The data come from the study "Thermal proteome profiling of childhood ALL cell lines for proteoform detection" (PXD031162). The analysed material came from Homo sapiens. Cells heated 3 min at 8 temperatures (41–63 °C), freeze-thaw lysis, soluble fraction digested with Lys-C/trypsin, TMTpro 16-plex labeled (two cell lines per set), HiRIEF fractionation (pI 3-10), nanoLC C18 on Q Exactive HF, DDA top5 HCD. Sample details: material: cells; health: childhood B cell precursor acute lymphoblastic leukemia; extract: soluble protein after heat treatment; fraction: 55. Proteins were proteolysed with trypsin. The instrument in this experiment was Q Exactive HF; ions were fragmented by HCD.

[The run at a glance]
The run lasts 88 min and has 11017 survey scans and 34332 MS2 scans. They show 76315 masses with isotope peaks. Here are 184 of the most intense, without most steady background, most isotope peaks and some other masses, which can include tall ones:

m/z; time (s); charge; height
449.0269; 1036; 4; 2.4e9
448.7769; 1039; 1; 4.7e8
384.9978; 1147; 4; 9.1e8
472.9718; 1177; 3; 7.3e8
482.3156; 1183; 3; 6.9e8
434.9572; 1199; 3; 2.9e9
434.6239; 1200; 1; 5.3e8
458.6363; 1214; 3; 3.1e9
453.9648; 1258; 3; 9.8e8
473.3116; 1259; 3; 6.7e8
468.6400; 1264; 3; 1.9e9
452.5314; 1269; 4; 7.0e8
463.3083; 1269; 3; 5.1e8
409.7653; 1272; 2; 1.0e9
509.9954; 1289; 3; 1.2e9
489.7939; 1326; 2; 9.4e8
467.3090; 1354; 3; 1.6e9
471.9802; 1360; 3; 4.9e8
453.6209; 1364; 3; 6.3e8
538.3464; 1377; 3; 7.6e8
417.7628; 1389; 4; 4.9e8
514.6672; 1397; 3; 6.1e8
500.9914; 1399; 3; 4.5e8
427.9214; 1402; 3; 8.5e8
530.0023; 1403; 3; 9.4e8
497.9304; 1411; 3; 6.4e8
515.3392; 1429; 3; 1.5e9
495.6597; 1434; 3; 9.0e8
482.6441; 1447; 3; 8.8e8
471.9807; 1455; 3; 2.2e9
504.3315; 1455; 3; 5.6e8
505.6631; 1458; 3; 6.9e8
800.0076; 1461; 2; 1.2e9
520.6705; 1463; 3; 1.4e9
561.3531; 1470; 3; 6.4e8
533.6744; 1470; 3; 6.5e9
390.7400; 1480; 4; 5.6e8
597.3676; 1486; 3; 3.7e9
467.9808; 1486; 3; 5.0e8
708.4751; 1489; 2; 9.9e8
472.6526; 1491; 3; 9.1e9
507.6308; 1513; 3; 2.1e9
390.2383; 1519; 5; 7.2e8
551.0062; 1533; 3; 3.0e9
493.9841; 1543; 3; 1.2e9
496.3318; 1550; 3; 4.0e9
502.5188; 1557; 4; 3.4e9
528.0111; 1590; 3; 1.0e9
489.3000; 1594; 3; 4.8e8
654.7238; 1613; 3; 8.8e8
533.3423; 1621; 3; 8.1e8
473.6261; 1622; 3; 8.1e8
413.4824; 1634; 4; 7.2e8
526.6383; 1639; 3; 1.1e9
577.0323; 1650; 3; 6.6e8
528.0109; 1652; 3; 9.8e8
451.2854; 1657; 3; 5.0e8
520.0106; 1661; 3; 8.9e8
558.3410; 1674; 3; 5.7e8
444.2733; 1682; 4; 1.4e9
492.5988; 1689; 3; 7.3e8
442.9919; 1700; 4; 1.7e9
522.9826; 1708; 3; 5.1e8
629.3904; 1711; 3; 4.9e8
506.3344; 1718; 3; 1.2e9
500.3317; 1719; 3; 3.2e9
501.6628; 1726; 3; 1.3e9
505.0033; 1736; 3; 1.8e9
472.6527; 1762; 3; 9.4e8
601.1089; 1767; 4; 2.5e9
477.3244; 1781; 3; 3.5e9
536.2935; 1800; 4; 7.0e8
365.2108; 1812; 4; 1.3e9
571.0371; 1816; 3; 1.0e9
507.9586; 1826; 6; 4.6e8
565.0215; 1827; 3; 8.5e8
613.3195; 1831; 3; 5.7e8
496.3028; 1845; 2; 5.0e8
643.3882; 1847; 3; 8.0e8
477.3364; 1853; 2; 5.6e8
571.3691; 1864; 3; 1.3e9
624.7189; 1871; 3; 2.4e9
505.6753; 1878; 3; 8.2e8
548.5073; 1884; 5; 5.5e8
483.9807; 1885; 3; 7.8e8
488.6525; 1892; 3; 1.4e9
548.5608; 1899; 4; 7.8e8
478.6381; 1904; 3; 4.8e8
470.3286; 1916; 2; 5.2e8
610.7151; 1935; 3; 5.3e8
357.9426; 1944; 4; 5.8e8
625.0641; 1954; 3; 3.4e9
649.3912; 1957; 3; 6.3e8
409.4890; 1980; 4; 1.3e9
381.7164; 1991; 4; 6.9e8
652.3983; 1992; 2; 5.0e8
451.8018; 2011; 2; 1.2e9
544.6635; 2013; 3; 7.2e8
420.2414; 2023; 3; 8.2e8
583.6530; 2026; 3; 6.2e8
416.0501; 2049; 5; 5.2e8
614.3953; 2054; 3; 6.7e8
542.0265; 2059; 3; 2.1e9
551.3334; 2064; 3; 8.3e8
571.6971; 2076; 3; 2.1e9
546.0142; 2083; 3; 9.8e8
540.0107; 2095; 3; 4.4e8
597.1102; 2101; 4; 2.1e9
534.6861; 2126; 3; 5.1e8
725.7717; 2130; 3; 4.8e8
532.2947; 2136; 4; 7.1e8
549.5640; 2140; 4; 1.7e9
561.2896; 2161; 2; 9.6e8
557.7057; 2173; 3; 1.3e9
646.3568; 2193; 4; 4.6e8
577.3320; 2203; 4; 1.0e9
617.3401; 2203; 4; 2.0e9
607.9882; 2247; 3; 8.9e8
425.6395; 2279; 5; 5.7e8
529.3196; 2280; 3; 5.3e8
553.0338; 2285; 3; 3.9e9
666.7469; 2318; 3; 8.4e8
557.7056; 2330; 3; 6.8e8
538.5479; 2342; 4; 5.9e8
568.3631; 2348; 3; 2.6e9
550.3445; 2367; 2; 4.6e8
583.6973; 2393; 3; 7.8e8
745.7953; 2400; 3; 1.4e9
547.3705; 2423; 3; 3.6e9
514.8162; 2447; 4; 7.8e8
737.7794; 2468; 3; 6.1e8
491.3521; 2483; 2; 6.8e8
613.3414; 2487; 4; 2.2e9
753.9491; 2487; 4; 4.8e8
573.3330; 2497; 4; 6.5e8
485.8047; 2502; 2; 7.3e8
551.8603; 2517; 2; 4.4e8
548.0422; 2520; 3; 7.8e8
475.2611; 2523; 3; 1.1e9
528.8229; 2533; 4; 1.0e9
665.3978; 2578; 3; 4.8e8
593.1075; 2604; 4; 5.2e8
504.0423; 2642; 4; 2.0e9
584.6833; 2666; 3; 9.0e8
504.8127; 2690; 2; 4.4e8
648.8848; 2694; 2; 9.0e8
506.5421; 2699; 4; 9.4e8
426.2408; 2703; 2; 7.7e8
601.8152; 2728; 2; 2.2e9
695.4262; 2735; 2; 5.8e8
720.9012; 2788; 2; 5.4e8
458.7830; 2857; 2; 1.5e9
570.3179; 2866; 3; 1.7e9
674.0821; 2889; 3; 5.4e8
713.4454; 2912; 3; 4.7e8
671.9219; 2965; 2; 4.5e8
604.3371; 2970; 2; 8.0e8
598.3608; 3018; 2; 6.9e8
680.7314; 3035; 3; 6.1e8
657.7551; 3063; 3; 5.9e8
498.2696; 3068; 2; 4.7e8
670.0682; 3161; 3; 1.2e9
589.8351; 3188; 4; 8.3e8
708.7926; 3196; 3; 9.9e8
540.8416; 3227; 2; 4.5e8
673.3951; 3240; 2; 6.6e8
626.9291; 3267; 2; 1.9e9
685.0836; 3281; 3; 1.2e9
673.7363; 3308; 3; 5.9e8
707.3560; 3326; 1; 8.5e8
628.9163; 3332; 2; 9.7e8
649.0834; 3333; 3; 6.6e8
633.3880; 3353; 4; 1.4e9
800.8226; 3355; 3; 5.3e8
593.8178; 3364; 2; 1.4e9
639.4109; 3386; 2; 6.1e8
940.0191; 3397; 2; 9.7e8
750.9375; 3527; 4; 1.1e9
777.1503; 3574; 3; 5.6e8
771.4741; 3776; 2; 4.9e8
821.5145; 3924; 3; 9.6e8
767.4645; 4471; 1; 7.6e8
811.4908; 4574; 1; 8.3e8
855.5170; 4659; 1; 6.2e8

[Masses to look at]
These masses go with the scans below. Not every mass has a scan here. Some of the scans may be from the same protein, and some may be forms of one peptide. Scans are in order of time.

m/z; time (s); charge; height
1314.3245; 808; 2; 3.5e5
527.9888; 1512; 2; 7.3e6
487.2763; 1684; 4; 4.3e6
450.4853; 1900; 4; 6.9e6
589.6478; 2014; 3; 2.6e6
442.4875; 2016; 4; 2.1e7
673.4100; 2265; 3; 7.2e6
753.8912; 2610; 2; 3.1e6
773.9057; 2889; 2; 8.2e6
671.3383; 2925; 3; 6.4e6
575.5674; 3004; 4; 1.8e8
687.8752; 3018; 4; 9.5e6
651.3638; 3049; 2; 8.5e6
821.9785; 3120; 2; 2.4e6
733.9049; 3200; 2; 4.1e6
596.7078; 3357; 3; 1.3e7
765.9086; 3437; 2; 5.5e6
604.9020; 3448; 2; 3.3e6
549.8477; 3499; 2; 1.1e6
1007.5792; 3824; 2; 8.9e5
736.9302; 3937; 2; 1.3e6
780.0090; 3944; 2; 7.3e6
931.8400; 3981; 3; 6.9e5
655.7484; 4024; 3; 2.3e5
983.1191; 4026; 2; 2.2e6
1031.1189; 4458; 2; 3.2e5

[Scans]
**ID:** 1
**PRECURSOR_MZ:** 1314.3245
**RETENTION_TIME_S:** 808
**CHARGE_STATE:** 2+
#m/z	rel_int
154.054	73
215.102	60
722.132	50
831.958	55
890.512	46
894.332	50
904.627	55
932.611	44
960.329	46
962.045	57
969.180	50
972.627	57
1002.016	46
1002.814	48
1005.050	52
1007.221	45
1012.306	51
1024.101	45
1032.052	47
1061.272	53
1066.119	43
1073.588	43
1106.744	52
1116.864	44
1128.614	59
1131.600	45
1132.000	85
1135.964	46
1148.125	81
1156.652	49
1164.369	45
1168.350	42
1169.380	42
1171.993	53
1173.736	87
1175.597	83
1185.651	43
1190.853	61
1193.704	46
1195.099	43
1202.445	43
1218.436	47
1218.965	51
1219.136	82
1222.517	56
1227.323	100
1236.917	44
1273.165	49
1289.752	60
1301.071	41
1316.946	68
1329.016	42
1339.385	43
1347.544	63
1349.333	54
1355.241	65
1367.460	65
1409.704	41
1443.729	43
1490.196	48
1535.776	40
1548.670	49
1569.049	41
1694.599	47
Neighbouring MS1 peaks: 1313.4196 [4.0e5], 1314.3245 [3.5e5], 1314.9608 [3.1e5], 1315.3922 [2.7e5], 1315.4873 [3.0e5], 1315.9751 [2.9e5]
Assignment: none found

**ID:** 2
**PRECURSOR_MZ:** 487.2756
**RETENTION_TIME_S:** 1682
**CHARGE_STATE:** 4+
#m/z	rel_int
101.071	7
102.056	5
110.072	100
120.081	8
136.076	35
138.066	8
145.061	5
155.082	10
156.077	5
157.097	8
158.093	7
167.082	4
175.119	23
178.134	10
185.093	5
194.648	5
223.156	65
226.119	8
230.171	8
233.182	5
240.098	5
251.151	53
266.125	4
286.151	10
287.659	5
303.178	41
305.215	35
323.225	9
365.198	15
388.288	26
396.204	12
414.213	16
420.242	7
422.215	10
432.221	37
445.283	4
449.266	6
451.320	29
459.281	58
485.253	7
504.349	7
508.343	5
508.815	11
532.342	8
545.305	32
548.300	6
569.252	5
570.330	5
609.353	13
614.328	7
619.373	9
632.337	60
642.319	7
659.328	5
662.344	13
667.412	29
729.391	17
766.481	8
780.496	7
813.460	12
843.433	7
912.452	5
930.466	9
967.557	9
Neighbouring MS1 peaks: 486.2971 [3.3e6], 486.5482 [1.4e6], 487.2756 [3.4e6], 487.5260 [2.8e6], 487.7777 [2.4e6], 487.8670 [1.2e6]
Assignment: HIYAK[TMTpro]VSGGPSLEQR
Assignment confidence: secure
Labelled peaks:
immonium Q	101.071
immonium E	102.056
immonium H	110.072
immonium Y	136.076
int SG	145.061
int GP	155.082
int PS-CO	157.097
y1-NH3	158.093
int PS-H2O	167.082
y1	175.119
int PS	185.093
a2	223.156
b2	251.151
y2-NH3	286.151
y2	303.178
cleaved tag	305.215
y6++	365.198
b3-H2O	396.204
b3	414.213
y8++	422.215
y3	432.221
b5++	459.281
b4	485.253
int AK[TMTpro]	504.349
b6++	508.815
y4	545.305
b9++	609.353
y5-H2O	614.328
y5	632.337
int YAK[TMTpro]	667.412
y6	729.391
int YAK[TMTpro]V	766.481
int IYAK[TMTpro]	780.496
b13-H2O++	813.460
y8	843.433
y9-H2O	912.452
y9	930.466

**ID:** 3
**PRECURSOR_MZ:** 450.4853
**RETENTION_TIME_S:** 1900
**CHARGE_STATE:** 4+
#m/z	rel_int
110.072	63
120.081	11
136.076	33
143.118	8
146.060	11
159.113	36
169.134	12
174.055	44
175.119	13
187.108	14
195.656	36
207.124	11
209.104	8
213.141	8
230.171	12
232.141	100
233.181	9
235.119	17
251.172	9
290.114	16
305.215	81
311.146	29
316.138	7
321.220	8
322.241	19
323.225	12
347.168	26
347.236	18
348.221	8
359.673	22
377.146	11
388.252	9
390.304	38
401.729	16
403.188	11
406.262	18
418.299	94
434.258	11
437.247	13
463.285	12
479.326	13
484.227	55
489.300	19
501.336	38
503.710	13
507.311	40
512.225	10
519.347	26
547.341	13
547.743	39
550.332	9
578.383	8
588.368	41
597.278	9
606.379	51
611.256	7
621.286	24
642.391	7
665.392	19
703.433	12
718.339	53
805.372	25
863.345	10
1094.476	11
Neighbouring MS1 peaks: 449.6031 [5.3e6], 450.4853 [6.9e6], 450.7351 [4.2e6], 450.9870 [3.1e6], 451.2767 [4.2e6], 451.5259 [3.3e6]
Assignment: [TMTpro]-ITSVAW[Dioxidation]SPHHDGR
Assignment confidence: probable
Labelled peaks:
immonium H	110.072
int SV-CO	159.113
y1	175.119
int SV	187.108
int PH-CO	207.124
y2	232.141
int PH	235.119
int AW[Dioxidation]	290.114
cleaved tag	305.215
y5++	311.146
y3	347.168
y6++	359.673
int AW[Dioxidation]S	377.146
a1	390.304
y7++	403.188
b1	418.299
y4	484.227
b2-H2O	501.336
y8-NH3++	503.710
y8++	512.225
b2	519.347
y9++	547.743
a3	578.383
b3-H2O	588.368
y10++	597.278
b3	606.379
y5	621.286
y6	718.339
y7	805.372
y9	1094.476

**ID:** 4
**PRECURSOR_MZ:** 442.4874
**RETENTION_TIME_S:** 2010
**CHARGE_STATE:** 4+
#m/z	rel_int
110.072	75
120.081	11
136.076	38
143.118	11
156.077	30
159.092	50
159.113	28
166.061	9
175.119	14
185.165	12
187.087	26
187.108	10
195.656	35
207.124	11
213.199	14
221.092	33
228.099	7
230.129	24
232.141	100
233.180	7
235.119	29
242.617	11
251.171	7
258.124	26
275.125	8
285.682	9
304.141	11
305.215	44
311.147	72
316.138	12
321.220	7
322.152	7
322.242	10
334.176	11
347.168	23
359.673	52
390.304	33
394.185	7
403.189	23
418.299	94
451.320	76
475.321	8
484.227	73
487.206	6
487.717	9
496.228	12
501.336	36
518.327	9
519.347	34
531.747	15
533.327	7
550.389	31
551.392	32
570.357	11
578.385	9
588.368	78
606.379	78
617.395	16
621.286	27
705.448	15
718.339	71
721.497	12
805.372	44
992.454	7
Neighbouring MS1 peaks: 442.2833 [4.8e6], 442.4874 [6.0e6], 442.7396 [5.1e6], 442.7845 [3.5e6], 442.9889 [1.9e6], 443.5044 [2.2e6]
Compared with scan 3, the neutral mass is about 31.99 Da lighter. Shared peaks include that scan's y3, y4, y5, y5++, y6, y6++, y7 and y7++. Moved by the same mass, divided by the ion's charge: scan 3's y8++ to 496.228, y9++ to 531.747.
Assignment: [TMTpro]-ITSVAWSPHHDGR
Assignment confidence: secure
Labelled peaks:
immonium H	110.072
immonium W	159.092
int SV-CO	159.113
y1	175.119
int SV	187.108
int PH-CO	207.124
int AW-CO	230.129
y2	232.141
int PH	235.119
y4++	242.617
int AW	258.124
int HH	275.125
int SPH-H2O	304.141
cleaved tag	305.215
y5++	311.147
int SPH	322.152
y3	347.168
y6++	359.673
a1	390.304
y7-H2O++	394.185
y7++	403.189
b1	418.299
y4	484.227
int PHHD	487.206
y8-NH3++	487.717
y8++	496.228
b2-H2O	501.336
b2	519.347
y9++	531.747
a3	578.385
b3-H2O	588.368
b3	606.379
y5	621.286
b4	705.448
y6	718.339
y7	805.372

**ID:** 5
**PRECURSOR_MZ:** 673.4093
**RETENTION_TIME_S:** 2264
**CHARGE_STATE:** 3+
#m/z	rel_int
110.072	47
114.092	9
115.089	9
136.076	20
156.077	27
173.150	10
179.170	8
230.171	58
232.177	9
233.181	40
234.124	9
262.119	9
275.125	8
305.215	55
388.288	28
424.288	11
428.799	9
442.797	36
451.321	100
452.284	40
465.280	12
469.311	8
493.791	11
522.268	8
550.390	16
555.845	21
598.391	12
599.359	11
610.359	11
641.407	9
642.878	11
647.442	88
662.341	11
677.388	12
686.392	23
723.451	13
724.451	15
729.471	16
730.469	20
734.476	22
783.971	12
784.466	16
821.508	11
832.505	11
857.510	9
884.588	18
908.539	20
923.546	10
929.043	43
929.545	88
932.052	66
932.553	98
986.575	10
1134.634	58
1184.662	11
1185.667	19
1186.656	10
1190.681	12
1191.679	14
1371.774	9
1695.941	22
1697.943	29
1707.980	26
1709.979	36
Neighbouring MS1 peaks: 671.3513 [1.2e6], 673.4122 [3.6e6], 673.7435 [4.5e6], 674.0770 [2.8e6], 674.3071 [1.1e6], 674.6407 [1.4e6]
Assignment: [TMTpro]-FK[TMTpro]PESSSPVK[TMTpro]
Assignment confidence: secure
Labelled peaks:
cleaved tag	305.215
a1	424.288
b2++	442.797
y1	451.321
b1	452.284
y2	550.390
b4++	555.845
b5++	599.359
b6++	642.878
y3	647.442
b7-H2O++	677.388
b7++	686.392
y4	734.476
y9++	783.971
y9++ isotope	784.466
y5	821.508
b2	884.588
y6	908.539
y8	1134.634
b7	1371.774

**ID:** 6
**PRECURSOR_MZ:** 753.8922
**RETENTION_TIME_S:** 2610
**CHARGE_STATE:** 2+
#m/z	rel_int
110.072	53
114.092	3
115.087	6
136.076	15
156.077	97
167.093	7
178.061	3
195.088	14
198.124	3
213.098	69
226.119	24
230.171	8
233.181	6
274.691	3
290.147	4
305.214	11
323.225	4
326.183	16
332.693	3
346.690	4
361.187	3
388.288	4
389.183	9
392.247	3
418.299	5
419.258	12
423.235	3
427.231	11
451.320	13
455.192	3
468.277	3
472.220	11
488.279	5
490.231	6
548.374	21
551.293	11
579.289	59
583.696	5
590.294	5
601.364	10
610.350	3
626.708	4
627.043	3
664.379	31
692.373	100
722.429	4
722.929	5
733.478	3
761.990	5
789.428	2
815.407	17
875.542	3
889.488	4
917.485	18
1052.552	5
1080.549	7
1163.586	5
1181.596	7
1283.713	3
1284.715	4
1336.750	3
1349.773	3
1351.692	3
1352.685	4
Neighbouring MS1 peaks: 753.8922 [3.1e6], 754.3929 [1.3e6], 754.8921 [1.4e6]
Assignment: [TMTpro]-NC[Carbamidomethyl]IPQYTLGH
Assignment confidence: secure
Labelled peaks:
immonium H	110.072
immonium Y	136.076
y1	156.077
y2-H2O	195.088
int PQ-CO	198.124
y2	213.098
int PQ	226.119
cleaved tag	305.214
y3	326.183
int PQY	389.183
b1	419.258
y4	427.231
int PQYT	490.231
a2	551.293
b2	579.289
y5	590.294
a3	664.379
b3	692.373
b4	789.428
y7	815.407
a5	889.488
b5	917.485
a6	1052.552
b6	1080.549
b7-H2O	1163.586
b7	1181.596
b9	1351.692
b9 isotope	1352.685

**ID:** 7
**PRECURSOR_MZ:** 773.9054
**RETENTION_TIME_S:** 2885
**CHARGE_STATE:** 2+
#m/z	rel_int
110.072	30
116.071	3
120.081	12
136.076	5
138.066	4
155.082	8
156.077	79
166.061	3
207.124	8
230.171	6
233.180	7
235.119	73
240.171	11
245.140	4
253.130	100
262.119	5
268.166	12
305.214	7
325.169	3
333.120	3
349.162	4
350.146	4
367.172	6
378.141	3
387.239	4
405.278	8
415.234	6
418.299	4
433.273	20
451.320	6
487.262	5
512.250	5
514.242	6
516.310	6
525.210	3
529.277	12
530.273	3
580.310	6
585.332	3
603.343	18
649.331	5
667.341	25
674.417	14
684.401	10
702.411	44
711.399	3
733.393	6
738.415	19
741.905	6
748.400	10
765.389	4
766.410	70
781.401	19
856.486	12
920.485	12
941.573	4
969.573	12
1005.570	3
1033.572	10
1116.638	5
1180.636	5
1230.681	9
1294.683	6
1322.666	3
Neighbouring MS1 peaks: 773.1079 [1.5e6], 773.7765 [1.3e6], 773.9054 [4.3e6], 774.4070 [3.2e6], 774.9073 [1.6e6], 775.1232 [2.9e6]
Assignment: [TMTpro]-QM[Oxidation]SVPGIFNPH
Assignment confidence: secure
Labelled peaks:
immonium H	110.072
immonium F	120.081
y1-H2O	138.066
int PG	155.082
y1	156.077
y2-H2O	235.119
y2	253.130
int FN	262.119
int PGI	268.166
cleaved tag	305.214
y3-H2O	349.162
y3-NH3	350.146
y3	367.172
a1	405.278
int PGIF	415.234
b1	433.273
y4	514.242
b2-CH4SO	516.310
int PGIFN	529.277
b2	580.310
b3-CH4SO	603.343
b3-H2O	649.331
b3	667.341
b4-CH4SO	702.411
a4	738.415
p-CH4SO++	741.905
b4-H2O	748.400
p-NH3++	765.389
b4	766.410
y7	781.401
b6-CH4SO	856.486
b6	920.485
b7-CH4SO	969.573
a7	1005.570
b7	1033.572
b8-CH4SO	1116.638
b8	1180.636
b9-CH4SO	1230.681
b9	1294.683

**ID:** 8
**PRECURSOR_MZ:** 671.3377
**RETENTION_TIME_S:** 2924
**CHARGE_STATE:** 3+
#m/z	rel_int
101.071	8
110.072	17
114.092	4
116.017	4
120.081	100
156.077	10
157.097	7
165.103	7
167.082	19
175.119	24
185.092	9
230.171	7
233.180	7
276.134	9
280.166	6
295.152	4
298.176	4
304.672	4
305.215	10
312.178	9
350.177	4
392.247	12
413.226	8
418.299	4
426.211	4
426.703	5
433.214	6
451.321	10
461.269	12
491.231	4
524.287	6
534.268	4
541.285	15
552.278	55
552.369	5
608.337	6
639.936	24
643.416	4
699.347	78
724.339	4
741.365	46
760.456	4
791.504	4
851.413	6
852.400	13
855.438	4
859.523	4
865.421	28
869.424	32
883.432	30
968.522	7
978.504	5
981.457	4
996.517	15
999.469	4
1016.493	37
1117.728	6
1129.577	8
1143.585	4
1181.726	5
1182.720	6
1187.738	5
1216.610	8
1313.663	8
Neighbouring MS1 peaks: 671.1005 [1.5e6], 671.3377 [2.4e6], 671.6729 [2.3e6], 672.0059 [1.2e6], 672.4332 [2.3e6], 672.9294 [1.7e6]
Assignment: [TMTpro]-SC[Carbamidomethyl]FPSLFQAEQTHR
Assignment confidence: secure
Labelled peaks:
immonium Q	101.071
immonium H	110.072
immonium F	120.081
int PS-CO	157.097
int PS-H2O	167.082
y1	175.119
int PS	185.092
int FQ	276.134
int PSL-H2O	280.166
y2-NH3	295.152
int PSL	298.176
cleaved tag	305.215
y2	312.178
b1	392.247
y3	413.226
y7-H2O++	426.211
y7-NH3++	426.703
a2	524.287
b2-H2O	534.268
y4	541.285
b2	552.278
b3	699.347
y6-NH3	724.339
y6	741.365
y7-H2O	851.413
y7-NH3	852.400
a5	855.438
b5-H2O	865.421
y7	869.424
b5	883.432
a6	968.522
b6-H2O	978.504
b6	996.517
y8-NH3	999.469
y8	1016.493
y9	1129.577
b7	1143.585
y10	1216.610
y11	1313.663

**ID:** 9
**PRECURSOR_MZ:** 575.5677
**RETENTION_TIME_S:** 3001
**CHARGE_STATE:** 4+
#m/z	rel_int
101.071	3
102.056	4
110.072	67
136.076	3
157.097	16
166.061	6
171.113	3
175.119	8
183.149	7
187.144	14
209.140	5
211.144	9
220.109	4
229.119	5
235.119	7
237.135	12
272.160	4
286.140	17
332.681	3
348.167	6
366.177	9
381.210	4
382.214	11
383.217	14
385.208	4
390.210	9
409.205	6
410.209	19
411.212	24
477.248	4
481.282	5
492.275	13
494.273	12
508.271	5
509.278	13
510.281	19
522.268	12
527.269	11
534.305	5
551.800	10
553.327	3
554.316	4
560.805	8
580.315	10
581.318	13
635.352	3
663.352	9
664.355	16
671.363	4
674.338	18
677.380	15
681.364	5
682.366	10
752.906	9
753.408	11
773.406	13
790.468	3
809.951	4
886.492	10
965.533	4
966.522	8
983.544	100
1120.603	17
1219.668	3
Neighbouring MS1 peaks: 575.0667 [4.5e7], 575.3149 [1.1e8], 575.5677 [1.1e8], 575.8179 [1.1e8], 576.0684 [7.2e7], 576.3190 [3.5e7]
Assignment: unassigned

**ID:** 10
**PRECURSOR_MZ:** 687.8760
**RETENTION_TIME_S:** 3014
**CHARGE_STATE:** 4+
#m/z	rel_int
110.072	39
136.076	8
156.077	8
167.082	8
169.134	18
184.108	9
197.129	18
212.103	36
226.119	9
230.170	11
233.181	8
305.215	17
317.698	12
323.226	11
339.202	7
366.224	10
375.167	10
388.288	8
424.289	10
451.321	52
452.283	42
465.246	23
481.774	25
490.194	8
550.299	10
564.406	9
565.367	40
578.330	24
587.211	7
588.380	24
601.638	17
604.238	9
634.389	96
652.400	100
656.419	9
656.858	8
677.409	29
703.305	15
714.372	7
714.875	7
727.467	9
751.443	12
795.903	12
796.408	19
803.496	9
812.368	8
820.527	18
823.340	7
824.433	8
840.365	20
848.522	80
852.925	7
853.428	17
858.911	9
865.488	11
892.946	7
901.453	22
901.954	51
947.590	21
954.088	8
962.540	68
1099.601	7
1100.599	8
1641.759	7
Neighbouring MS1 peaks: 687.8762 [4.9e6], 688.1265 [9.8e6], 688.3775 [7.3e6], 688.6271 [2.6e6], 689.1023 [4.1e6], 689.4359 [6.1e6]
Assignment: [TMTpro]-FLSPVVPNYDNVHPNYHK[TMTpro]
Assignment confidence: secure
Labelled peaks:
immonium H	110.072
immonium Y	136.076
int PV-CO	169.134
int PN-CO	184.108
int PV	197.129
int PN	212.103
cleaved tag	305.215
int PNY	375.167
a1	424.289
y1	451.321
b1	452.283
y5++	481.774
int PNYD	490.194
y6++	550.299
b2	565.367
y2	588.380
int PNYDN	604.238
b3-H2O	634.389
b3	652.400
y8++	656.858
int PNYDNV	703.305
y9++	714.372
y9++ isotope	714.875
y3	751.443
y10++	795.903
y10++ isotope	796.408
a5	820.527
b5	848.522
y11++	852.925
y4	865.488
y12-NH3++	892.946
y12++	901.453
b6	947.590
y5	962.540
y6	1099.601
y6 isotope	1100.599

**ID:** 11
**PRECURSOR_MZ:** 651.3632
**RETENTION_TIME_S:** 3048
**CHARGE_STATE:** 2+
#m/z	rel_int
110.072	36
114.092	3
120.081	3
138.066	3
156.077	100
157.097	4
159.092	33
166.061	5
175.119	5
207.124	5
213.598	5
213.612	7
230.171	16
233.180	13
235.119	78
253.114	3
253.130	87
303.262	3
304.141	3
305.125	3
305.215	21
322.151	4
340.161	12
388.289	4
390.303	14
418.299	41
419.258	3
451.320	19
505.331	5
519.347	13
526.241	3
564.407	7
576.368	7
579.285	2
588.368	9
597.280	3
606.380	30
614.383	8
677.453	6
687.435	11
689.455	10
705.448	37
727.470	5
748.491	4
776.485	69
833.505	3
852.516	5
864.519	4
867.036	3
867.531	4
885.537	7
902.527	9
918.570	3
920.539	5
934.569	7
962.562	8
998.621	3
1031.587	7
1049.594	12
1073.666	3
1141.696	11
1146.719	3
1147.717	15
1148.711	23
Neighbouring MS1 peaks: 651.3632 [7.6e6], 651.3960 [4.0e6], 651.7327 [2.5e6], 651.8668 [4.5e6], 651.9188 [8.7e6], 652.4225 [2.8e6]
Relative to scan 4, this peptide measures about 465.21 Da lighter. Shared peaks include scan 4's b1, b2, b3 and b4. Shifted by that mass: scan 4's y5 to 156.077 (y1 here), y6 to 253.130 (y2 here), y7 to 340.161 (y3 here).
Assignment: [TMTpro]-ITSVAWSPH
Assignment confidence: secure
Labelled peaks:
immonium H	110.072
y1-H2O	138.066
y1	156.077
immonium W	159.092
y2-H2O	235.119
y2	253.130
cleaved tag	305.215
y3-H2O	322.151
y3	340.161
a1	390.303
b1	418.299
b2	519.347
y4	526.241
b3-H2O	588.368
y5	597.280
b3	606.380
a4	677.453
b4-H2O	687.435
b4	705.448
a5	748.491
b5	776.485
a6	934.569
b6	962.562
b7-H2O	1031.587
b7	1049.594

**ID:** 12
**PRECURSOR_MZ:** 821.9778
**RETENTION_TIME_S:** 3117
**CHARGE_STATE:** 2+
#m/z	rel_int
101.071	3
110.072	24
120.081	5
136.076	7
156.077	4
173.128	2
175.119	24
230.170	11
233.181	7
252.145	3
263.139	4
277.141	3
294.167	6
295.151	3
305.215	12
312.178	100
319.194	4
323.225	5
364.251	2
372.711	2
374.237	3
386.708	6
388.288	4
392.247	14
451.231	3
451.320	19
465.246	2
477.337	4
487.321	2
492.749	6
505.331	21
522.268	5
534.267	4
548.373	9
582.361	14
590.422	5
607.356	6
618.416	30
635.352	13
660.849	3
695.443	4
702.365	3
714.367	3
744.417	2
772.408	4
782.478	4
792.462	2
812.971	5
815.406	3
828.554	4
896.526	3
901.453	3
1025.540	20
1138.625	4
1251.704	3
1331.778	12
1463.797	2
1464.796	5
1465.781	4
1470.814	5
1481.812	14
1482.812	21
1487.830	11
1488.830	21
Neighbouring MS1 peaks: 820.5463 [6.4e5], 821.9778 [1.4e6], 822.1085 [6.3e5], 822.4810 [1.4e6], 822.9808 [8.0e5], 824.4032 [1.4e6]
Assignment: [TMTpro]-SLLPLSTSLDHR
Assignment confidence: secure
Labelled peaks:
immonium H	110.072
y1	175.119
y2-H2O	294.167
y2-NH3	295.151
cleaved tag	305.215
y2	312.178
a1	364.251
b1	392.247
a2	477.337
b2-H2O	487.321
b2	505.331
a3	590.422
b3	618.416
p-H2O++	812.971
y7	815.406
b5	828.554
y9	1025.540
y10	1138.625
y11	1251.704
b10	1331.778

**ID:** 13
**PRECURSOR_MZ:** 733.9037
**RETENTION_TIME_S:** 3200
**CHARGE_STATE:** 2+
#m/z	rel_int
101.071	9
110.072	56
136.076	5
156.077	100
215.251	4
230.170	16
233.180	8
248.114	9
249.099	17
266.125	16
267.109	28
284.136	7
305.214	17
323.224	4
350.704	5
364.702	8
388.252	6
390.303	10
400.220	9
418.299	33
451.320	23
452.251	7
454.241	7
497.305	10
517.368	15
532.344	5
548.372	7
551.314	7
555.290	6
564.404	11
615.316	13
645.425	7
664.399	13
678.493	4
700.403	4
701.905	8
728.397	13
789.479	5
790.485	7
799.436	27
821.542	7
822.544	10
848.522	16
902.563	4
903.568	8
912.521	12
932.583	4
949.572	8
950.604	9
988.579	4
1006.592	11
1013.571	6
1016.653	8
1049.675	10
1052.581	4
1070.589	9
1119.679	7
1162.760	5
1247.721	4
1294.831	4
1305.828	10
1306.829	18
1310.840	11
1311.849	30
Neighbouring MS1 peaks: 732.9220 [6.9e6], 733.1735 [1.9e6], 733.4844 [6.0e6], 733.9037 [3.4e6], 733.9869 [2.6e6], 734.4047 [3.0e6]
Assignment: [TMTpro]-M[Oxidation]YIALTGLQH
Assignment confidence: secure
Labelled peaks:
immonium Q	101.071
immonium H	110.072
immonium Y	136.076
y1	156.077
y2-H2O	266.125
y2-NH3	267.109
y2	284.136
cleaved tag	305.214
int TGLQ	400.220
b1	452.251
y4	454.241
b2-CH4SO	551.314
y5	555.290
b2	615.316
b3-CH4SO	664.399
a3	700.403
p-CH4SO++	701.905
b3	728.397
b4	799.436
b5-CH4SO	848.522
b5	912.521
b6-CH4SO	949.572
b7-CH4SO	1006.592
b6	1013.571
b7-H2O	1052.581
b7	1070.589
b8-CH4SO	1119.679

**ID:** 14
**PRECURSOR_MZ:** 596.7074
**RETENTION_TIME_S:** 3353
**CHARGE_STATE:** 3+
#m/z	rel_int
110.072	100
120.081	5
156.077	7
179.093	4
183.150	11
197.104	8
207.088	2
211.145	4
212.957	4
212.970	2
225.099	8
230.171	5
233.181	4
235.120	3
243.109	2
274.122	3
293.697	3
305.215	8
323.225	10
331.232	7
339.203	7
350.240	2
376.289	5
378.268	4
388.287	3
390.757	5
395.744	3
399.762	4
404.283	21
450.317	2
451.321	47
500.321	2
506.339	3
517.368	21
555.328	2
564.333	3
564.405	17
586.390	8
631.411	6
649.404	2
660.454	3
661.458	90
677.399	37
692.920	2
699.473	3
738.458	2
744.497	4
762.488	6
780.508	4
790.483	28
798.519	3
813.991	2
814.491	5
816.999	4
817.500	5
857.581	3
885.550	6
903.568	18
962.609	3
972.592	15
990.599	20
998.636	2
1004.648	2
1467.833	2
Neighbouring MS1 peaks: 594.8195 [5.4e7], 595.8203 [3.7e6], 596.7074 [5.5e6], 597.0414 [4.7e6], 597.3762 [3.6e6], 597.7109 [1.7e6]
Assignment: [TMTpro]-VIC[Carbamidomethyl]ILSHPIK[TMTpro]
Assignment confidence: secure
Labelled peaks:
immonium H	110.072
int PI-CO	183.150
int SH-CO	197.104
int SH-H2O	207.088
int PI	211.145
int SH	225.099
int HP	235.120
int IC[Carbamidomethyl]	274.122
cleaved tag	305.215
y3++	331.232
a1	376.289
y4++	399.762
b1	404.283
y1	451.321
b2	517.368
b7-H2O++	555.328
b7++	564.333
y2	564.405
a3	649.404
y3	661.458
b3	677.399
y9++	692.920
a4	762.488
y4-H2O	780.508
b4	790.483
y4	798.519
y5	885.550
b5	903.568
a6	962.609
b6-H2O	972.592
b6	990.599
y6	998.636

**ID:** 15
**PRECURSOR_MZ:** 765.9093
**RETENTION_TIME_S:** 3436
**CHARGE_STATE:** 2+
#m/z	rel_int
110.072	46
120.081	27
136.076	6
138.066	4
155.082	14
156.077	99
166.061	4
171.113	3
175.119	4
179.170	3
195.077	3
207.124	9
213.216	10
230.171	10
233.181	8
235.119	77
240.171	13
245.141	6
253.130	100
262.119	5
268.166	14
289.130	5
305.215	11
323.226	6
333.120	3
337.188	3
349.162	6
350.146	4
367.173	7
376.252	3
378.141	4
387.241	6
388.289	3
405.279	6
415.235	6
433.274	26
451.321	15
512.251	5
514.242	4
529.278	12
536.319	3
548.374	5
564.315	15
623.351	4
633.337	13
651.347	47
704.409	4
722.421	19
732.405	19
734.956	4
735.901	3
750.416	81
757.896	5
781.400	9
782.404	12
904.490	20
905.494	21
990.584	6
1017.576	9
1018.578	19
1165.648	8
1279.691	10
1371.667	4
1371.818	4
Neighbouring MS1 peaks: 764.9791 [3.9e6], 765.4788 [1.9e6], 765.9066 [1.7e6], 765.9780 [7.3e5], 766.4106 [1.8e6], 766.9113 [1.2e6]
Compared with scan 7, this peptide measures about 15.99 Da lighter. Shared peaks include that scan's b1, y1, y2, y3, y4 and y7. Shifted by that mass: scan 7's b2 to 564.315, b3 to 651.347, b4 to 750.416, b6 to 904.490, b7 to 1017.576.
Assignment: [TMTpro]-QMSVPGIFNPH
Assignment confidence: secure
Labelled peaks:
immonium H	110.072
immonium F	120.081
y1-H2O	138.066
int PG	155.082
y1	156.077
int GI	171.113
y2-H2O	235.119
y2	253.130
int FN	262.119
int PGI	268.166
cleaved tag	305.215
y3-H2O	349.162
y3-NH3	350.146
y3	367.173
a1	405.279
int PGIF	415.235
b1	433.274
y4	514.242
int PGIFN	529.278
a2	536.319
b2	564.315
a3	623.351
b3-H2O	633.337
b3	651.347
a4	722.421
b4-H2O	732.405
b4	750.416
y7	781.400
b6	904.490
b6 isotope	905.494
b7	1017.576

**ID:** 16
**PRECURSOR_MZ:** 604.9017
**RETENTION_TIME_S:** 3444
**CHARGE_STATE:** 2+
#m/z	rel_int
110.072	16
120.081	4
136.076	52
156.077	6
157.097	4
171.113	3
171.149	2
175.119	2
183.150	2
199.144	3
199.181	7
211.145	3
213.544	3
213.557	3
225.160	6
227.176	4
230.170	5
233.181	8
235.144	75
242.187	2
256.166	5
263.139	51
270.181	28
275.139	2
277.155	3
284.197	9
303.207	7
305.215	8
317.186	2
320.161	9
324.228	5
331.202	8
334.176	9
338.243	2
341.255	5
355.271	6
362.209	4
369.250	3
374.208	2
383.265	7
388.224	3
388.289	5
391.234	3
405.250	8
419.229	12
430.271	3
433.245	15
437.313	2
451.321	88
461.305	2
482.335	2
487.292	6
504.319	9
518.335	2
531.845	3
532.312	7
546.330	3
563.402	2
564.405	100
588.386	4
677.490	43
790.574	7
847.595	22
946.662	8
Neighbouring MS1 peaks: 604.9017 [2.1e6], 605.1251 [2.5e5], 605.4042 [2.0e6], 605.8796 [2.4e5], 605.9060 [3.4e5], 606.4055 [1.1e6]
Assignment: YVVGLIIK[TMTpro]
Assignment confidence: secure
Labelled peaks:
immonium Y	136.076
int VG	157.097
int GL	171.113
int VV-CO	171.149
int VV	199.144
int LI-CO	199.181
int LI	227.176
a2	235.144
int VVG	256.166
b2	263.139
int VGL	270.181
int GLI	284.197
cleaved tag	305.215
b3	362.209
int VVGL	369.250
int VGLI	383.265
a4	391.234
b4	419.229
y1	451.321
a5	504.319
b5	532.312
y2	564.405
y3	677.490
y4	790.574
y5	847.595
y6	946.662

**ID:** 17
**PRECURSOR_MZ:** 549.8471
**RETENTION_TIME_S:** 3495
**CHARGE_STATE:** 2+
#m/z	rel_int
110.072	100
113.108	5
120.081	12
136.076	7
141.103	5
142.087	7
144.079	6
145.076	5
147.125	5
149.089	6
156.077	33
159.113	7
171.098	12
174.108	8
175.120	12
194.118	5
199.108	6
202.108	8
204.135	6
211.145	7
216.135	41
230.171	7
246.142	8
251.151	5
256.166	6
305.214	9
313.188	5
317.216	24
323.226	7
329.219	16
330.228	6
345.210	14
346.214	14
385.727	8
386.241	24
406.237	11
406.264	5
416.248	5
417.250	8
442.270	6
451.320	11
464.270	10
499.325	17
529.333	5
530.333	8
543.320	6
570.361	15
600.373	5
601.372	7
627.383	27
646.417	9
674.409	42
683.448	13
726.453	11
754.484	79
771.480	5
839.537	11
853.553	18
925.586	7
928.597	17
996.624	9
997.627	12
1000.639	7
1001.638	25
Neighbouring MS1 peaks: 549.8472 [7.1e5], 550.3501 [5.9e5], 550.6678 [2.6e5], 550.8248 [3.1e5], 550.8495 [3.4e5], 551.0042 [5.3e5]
Assignment: unassigned

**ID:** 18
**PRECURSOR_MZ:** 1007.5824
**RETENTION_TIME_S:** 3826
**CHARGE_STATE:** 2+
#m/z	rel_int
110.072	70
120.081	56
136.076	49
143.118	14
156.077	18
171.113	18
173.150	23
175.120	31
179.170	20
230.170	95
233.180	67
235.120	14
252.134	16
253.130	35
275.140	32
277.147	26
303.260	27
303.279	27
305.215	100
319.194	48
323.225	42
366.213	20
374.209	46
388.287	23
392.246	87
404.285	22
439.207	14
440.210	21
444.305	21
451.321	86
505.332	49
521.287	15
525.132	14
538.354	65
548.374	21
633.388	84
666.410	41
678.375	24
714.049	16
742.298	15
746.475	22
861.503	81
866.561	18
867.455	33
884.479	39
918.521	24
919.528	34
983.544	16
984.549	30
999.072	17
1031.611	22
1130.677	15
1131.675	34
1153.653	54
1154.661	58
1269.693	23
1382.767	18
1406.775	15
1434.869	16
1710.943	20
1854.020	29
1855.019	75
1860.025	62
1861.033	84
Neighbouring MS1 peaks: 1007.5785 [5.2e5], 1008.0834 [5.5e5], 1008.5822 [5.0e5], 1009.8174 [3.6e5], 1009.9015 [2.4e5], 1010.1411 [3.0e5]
Assignment: [TMTpro]-SIQLDGLVW[Dioxidation]GASK[TMTpro]
Assignment confidence: probable
Labelled peaks:
cleaved tag	305.215
b1	392.246
y1	451.321
b2	505.332
y2	538.354
b3	633.388
y4	666.410
b4	746.475
b5	861.503
y5-NH3	867.455
y5	884.479
b6	918.521
y6	983.544
p-NH3++	999.072
b7	1031.611
b8	1130.677
y8	1153.653
y8 isotope	1154.661

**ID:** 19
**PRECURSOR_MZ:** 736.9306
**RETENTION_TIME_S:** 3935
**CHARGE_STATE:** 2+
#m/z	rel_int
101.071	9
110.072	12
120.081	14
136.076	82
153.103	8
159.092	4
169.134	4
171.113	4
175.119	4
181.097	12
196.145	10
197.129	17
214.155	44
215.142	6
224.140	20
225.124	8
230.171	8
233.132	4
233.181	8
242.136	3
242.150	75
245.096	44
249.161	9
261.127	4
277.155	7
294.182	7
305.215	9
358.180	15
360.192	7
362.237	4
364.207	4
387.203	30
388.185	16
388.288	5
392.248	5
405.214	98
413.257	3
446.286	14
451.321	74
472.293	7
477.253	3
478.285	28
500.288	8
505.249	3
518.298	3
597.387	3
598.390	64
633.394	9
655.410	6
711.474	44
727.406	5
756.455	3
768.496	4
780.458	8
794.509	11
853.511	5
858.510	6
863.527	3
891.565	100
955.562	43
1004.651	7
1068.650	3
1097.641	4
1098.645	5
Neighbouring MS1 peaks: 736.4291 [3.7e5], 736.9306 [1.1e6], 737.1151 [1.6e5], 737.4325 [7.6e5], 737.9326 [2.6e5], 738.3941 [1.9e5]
Assignment: QLYLPM[Oxidation]LFK[TMTpro]
Assignment confidence: secure
Labelled peaks:
a1	101.071
immonium F	120.081
immonium Y	136.076
a2	214.155
b2-H2O	224.140
b2-NH3	225.124
int M[Oxidation]L-CO	233.132
b2	242.150
int PM[Oxidation]	245.096
int LY-CO	249.161
int M[Oxidation]L	261.127
int LY	277.155
cleaved tag	305.215
int LPM[Oxidation]	358.180
b3-H2O	387.203
b3-NH3	388.185
b3	405.214
y5-CH4SO++	446.286
y1	451.321
y5++	478.285
b4-H2O	500.288
int PM[Oxidation]LF	505.249
b4	518.298
y2	598.390
y3	711.474
y4-CH4SO	794.509
y4	858.510
y5-CH4SO	891.565
y5	955.562
y6-CH4SO	1004.651
y6	1068.650

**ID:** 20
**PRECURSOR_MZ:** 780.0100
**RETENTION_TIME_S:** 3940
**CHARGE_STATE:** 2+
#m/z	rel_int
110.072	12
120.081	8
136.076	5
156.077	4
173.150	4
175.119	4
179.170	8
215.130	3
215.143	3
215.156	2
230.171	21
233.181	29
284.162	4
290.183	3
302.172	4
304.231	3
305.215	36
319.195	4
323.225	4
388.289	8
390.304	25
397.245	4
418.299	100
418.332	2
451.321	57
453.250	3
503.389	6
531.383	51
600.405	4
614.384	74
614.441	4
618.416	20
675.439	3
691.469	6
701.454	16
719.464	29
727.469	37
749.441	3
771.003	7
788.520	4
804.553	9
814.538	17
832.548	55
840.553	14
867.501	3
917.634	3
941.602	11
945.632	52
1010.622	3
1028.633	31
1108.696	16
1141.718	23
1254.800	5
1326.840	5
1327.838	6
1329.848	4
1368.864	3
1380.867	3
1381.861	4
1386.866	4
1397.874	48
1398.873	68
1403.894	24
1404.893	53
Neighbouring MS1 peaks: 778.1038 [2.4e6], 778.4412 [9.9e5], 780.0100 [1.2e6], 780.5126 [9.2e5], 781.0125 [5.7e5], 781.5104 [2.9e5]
Assignment: [TMTpro]-LISTLIYK[TMTpro]
Assignment confidence: secure
Labelled peaks:
immonium Y	136.076
int IST-H2O	284.162
int IST	302.172
cleaved tag	305.215
a1	390.304
b1	418.299
y1	451.321
a2	503.389
b2	531.383
b3-H2O	600.405
y2	614.384
b3	618.416
a4	691.469
b4-H2O	701.454
b4	719.464
y3	727.469
p-H2O++	771.003
a5	804.553
b5-H2O	814.538
b5	832.548
y4	840.553
a6	917.634
y5	941.602
b6	945.632
y6-H2O	1010.622
y6	1028.633
b7	1108.696
y7	1141.718

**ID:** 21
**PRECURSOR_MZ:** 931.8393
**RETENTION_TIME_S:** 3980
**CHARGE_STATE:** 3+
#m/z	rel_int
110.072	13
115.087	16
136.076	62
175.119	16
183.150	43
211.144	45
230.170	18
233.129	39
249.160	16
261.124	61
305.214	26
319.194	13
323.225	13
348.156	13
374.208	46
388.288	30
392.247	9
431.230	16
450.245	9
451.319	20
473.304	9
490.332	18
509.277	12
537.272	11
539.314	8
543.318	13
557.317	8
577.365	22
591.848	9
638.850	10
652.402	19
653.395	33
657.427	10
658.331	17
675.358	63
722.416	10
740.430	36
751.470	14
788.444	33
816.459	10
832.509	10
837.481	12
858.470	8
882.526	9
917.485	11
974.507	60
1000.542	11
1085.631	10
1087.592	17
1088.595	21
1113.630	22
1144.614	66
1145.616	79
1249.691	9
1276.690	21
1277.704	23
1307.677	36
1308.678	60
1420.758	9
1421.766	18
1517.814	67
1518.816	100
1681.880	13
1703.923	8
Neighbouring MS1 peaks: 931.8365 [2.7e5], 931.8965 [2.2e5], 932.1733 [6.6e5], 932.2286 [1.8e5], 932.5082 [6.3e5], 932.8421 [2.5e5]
Assignment: YGK[TMTpro]SPYLYPLYGLGELPQGFAR
Assignment confidence: secure
Labelled peaks:
immonium Y	136.076
y1	175.119
int PL-CO	183.150
int PL	211.144
int PY-CO	233.129
int PY	261.124
cleaved tag	305.214
int SPY	348.156
int PYL	374.208
int PLYG	431.230
y4	450.245
int GK[TMTpro]	490.332
int PYLY	537.272
b7++	557.317
int GK[TMTpro]S	577.365
b8++	638.850
b3	653.395
y6-NH3	658.331
y6	675.358
b4-H2O	722.416
b4	740.430
y7	788.444
b5	837.481
y20+++	858.470
y8	917.485
y9	974.507
b6	1000.542
a7	1085.631
y10	1087.592
y10 isotope	1088.595
b7	1113.630
y11	1144.614
y11 isotope	1145.616
b8	1276.690
b8 isotope	1277.704
y12	1307.677
y13	1420.758
y14	1517.814
y14 isotope	1518.816

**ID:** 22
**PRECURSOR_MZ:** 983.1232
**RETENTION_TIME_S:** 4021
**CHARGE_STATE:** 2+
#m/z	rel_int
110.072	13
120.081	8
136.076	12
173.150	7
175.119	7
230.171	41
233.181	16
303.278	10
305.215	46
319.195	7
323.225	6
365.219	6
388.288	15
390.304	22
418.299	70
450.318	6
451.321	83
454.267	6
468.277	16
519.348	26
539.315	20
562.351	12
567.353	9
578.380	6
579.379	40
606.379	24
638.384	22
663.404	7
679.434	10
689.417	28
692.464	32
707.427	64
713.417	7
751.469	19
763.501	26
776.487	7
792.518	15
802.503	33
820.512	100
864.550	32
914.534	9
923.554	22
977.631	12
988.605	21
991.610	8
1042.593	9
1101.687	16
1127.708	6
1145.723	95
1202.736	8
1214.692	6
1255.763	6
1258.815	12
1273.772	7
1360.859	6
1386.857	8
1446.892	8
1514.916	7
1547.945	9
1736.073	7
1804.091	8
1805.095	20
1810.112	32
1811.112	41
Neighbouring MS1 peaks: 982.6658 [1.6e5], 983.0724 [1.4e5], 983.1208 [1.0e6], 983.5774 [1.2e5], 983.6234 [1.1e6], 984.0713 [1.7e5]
Assignment: [TMTpro]-LTSTLPALTALQK[TMTpro]
Assignment confidence: probable
Labelled peaks:
cleaved tag	305.215
a1	390.304
b1	418.299
y1	451.321
int PALTA	454.267
b2	519.348
y2-NH3	562.351
int PALTAL	567.353
a3	578.380
y2	579.379
b3	606.379
a4	679.434
b4-H2O	689.417
y3	692.464
b4	707.427
y4	763.501
a5	792.518
b5-H2O	802.503
b5	820.512
y5	864.550
y6	977.631
b7	988.605
b8	1101.687
y8-H2O	1127.708
y8	1145.723
b9	1202.736
b10-H2O	1255.763
y9	1258.815
b10	1273.772
b11	1386.857
y11	1446.892
b12	1514.916
y12	1547.945

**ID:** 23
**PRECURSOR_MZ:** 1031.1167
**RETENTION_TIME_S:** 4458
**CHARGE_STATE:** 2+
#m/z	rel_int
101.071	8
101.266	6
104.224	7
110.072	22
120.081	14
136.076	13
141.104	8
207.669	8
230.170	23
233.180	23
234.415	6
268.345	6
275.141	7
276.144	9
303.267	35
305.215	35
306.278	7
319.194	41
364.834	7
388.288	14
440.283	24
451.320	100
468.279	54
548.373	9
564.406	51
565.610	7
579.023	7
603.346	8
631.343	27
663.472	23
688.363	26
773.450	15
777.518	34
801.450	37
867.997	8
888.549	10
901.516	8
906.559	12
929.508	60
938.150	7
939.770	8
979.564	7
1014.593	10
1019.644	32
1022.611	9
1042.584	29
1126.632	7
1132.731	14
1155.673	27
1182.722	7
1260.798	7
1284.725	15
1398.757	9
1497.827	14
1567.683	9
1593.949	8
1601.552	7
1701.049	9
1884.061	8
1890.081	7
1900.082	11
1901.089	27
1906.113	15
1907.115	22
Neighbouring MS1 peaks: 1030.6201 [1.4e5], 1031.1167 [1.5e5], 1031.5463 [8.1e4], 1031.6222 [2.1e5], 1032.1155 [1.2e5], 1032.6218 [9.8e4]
Assignment: [TMTpro]-YYGLQILENVIK[TMTpro]
Assignment confidence: secure
Labelled peaks:
immonium Q	101.071
immonium Y	136.076
cleaved tag	305.215
a1	440.283
y1	451.320
b1	468.279
y2	564.406
a2	603.346
b2	631.343
y3	663.472
b3	688.363
a4	773.450
y4	777.518
b4	801.450
y5-H2O	888.549
a5	901.516
y5	906.559
b5	929.508
a6	1014.593
y6	1019.644
p-NH3++	1022.611
b6	1042.584
y7	1132.731
b7	1155.673
y8	1260.798
b8	1284.725
b9	1398.757
b10	1497.827
y11	1593.949

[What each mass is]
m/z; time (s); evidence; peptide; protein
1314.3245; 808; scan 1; unassigned; -
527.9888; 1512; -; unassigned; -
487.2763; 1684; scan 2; HIYAK[TMTpro]VSGGPSLEQR; EIF3L
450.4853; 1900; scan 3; [TMTpro]-ITSVAW[Dioxidation]SPHHDGR; GEMIN5
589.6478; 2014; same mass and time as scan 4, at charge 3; [TMTpro]-ITSVAWSPHHDGR; GEMIN5
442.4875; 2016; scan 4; [TMTpro]-ITSVAWSPHHDGR; GEMIN5
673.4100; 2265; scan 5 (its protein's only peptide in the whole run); [TMTpro]-FK[TMTpro]PESSSPVK[TMTpro]; MAGI3 (rests on one peptide)
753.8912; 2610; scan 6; [TMTpro]-NC[Carbamidomethyl]IPQYTLGH; PPOX
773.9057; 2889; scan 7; [TMTpro]-QM[Oxidation]SVPGIFNPH; XPO1
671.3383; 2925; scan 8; [TMTpro]-SC[Carbamidomethyl]FPSLFQAEQTHR; PPOX
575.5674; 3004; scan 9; unassigned; -
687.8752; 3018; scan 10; [TMTpro]-FLSPVVPNYDNVHPNYHK[TMTpro]; EIF3L
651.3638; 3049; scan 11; [TMTpro]-ITSVAWSPH; GEMIN5
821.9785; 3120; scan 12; [TMTpro]-SLLPLSTSLDHR; GEMIN5
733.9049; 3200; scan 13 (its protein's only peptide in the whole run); [TMTpro]-M[Oxidation]YIALTGLQH; ACAD9 (rests on one peptide)
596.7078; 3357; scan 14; [TMTpro]-VIC[Carbamidomethyl]ILSHPIK[TMTpro]; GDI2
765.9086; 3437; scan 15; [TMTpro]-QMSVPGIFNPH; XPO1
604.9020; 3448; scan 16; YVVGLIIK[TMTpro]; XPO1
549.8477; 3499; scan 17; unassigned; -
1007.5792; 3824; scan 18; [TMTpro]-SIQLDGLVW[Dioxidation]GASK[TMTpro]; EEF1D
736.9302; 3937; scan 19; QLYLPM[Oxidation]LFK[TMTpro]; XPO1
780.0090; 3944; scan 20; [TMTpro]-LISTLIYK[TMTpro]; XPO1
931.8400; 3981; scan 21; YGK[TMTpro]SPYLYPLYGLGELPQGFAR; GDI2 (or a close relative)
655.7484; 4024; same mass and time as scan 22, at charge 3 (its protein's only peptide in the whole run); [TMTpro]-LTSTLPALTALQK[TMTpro]; BLNK (rests on one peptide)
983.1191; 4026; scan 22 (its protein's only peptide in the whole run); [TMTpro]-LTSTLPALTALQK[TMTpro]; BLNK (rests on one peptide)
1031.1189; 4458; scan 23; [TMTpro]-YYGLQILENVIK[TMTpro]; XPO1

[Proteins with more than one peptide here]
- Scans 2 and 10: 2 peptides of Eukaryotic translation initiation factor 3 subunit L (EIF3L, Q9Y262). These scans cover residues 139-153 and 420-437 of its 564 residues.
- Scans 3, 4, 11 and 12: 3 peptides of Gem-associated protein 5 (GEMIN5, Q8TEQ6). These scans cover residues 642-654 and 847-858 of its 1508 residues.
- Scans 6 and 8: 2 peptides of Protoporphyrinogen oxidase (PPOX, P50336). These scans cover residues 182-195 and 417-426 of its 477 residues.
- Scans 7, 15, 16, 19, 20 and 23: 5 peptides of Exportin-1 (XPO1, O14980). These scans cover residues 77-88, 105-112, 246-253, 407-415 and 1053-1063 of its 1071 residues.
- Scans 14 and 21: 2 peptides of Rab GDP dissociation inhibitor beta (GDI2, P50395). These scans cover residues 219-240 and 300-309 of its 445 residues. 1 of the peptides could also come from a close relative.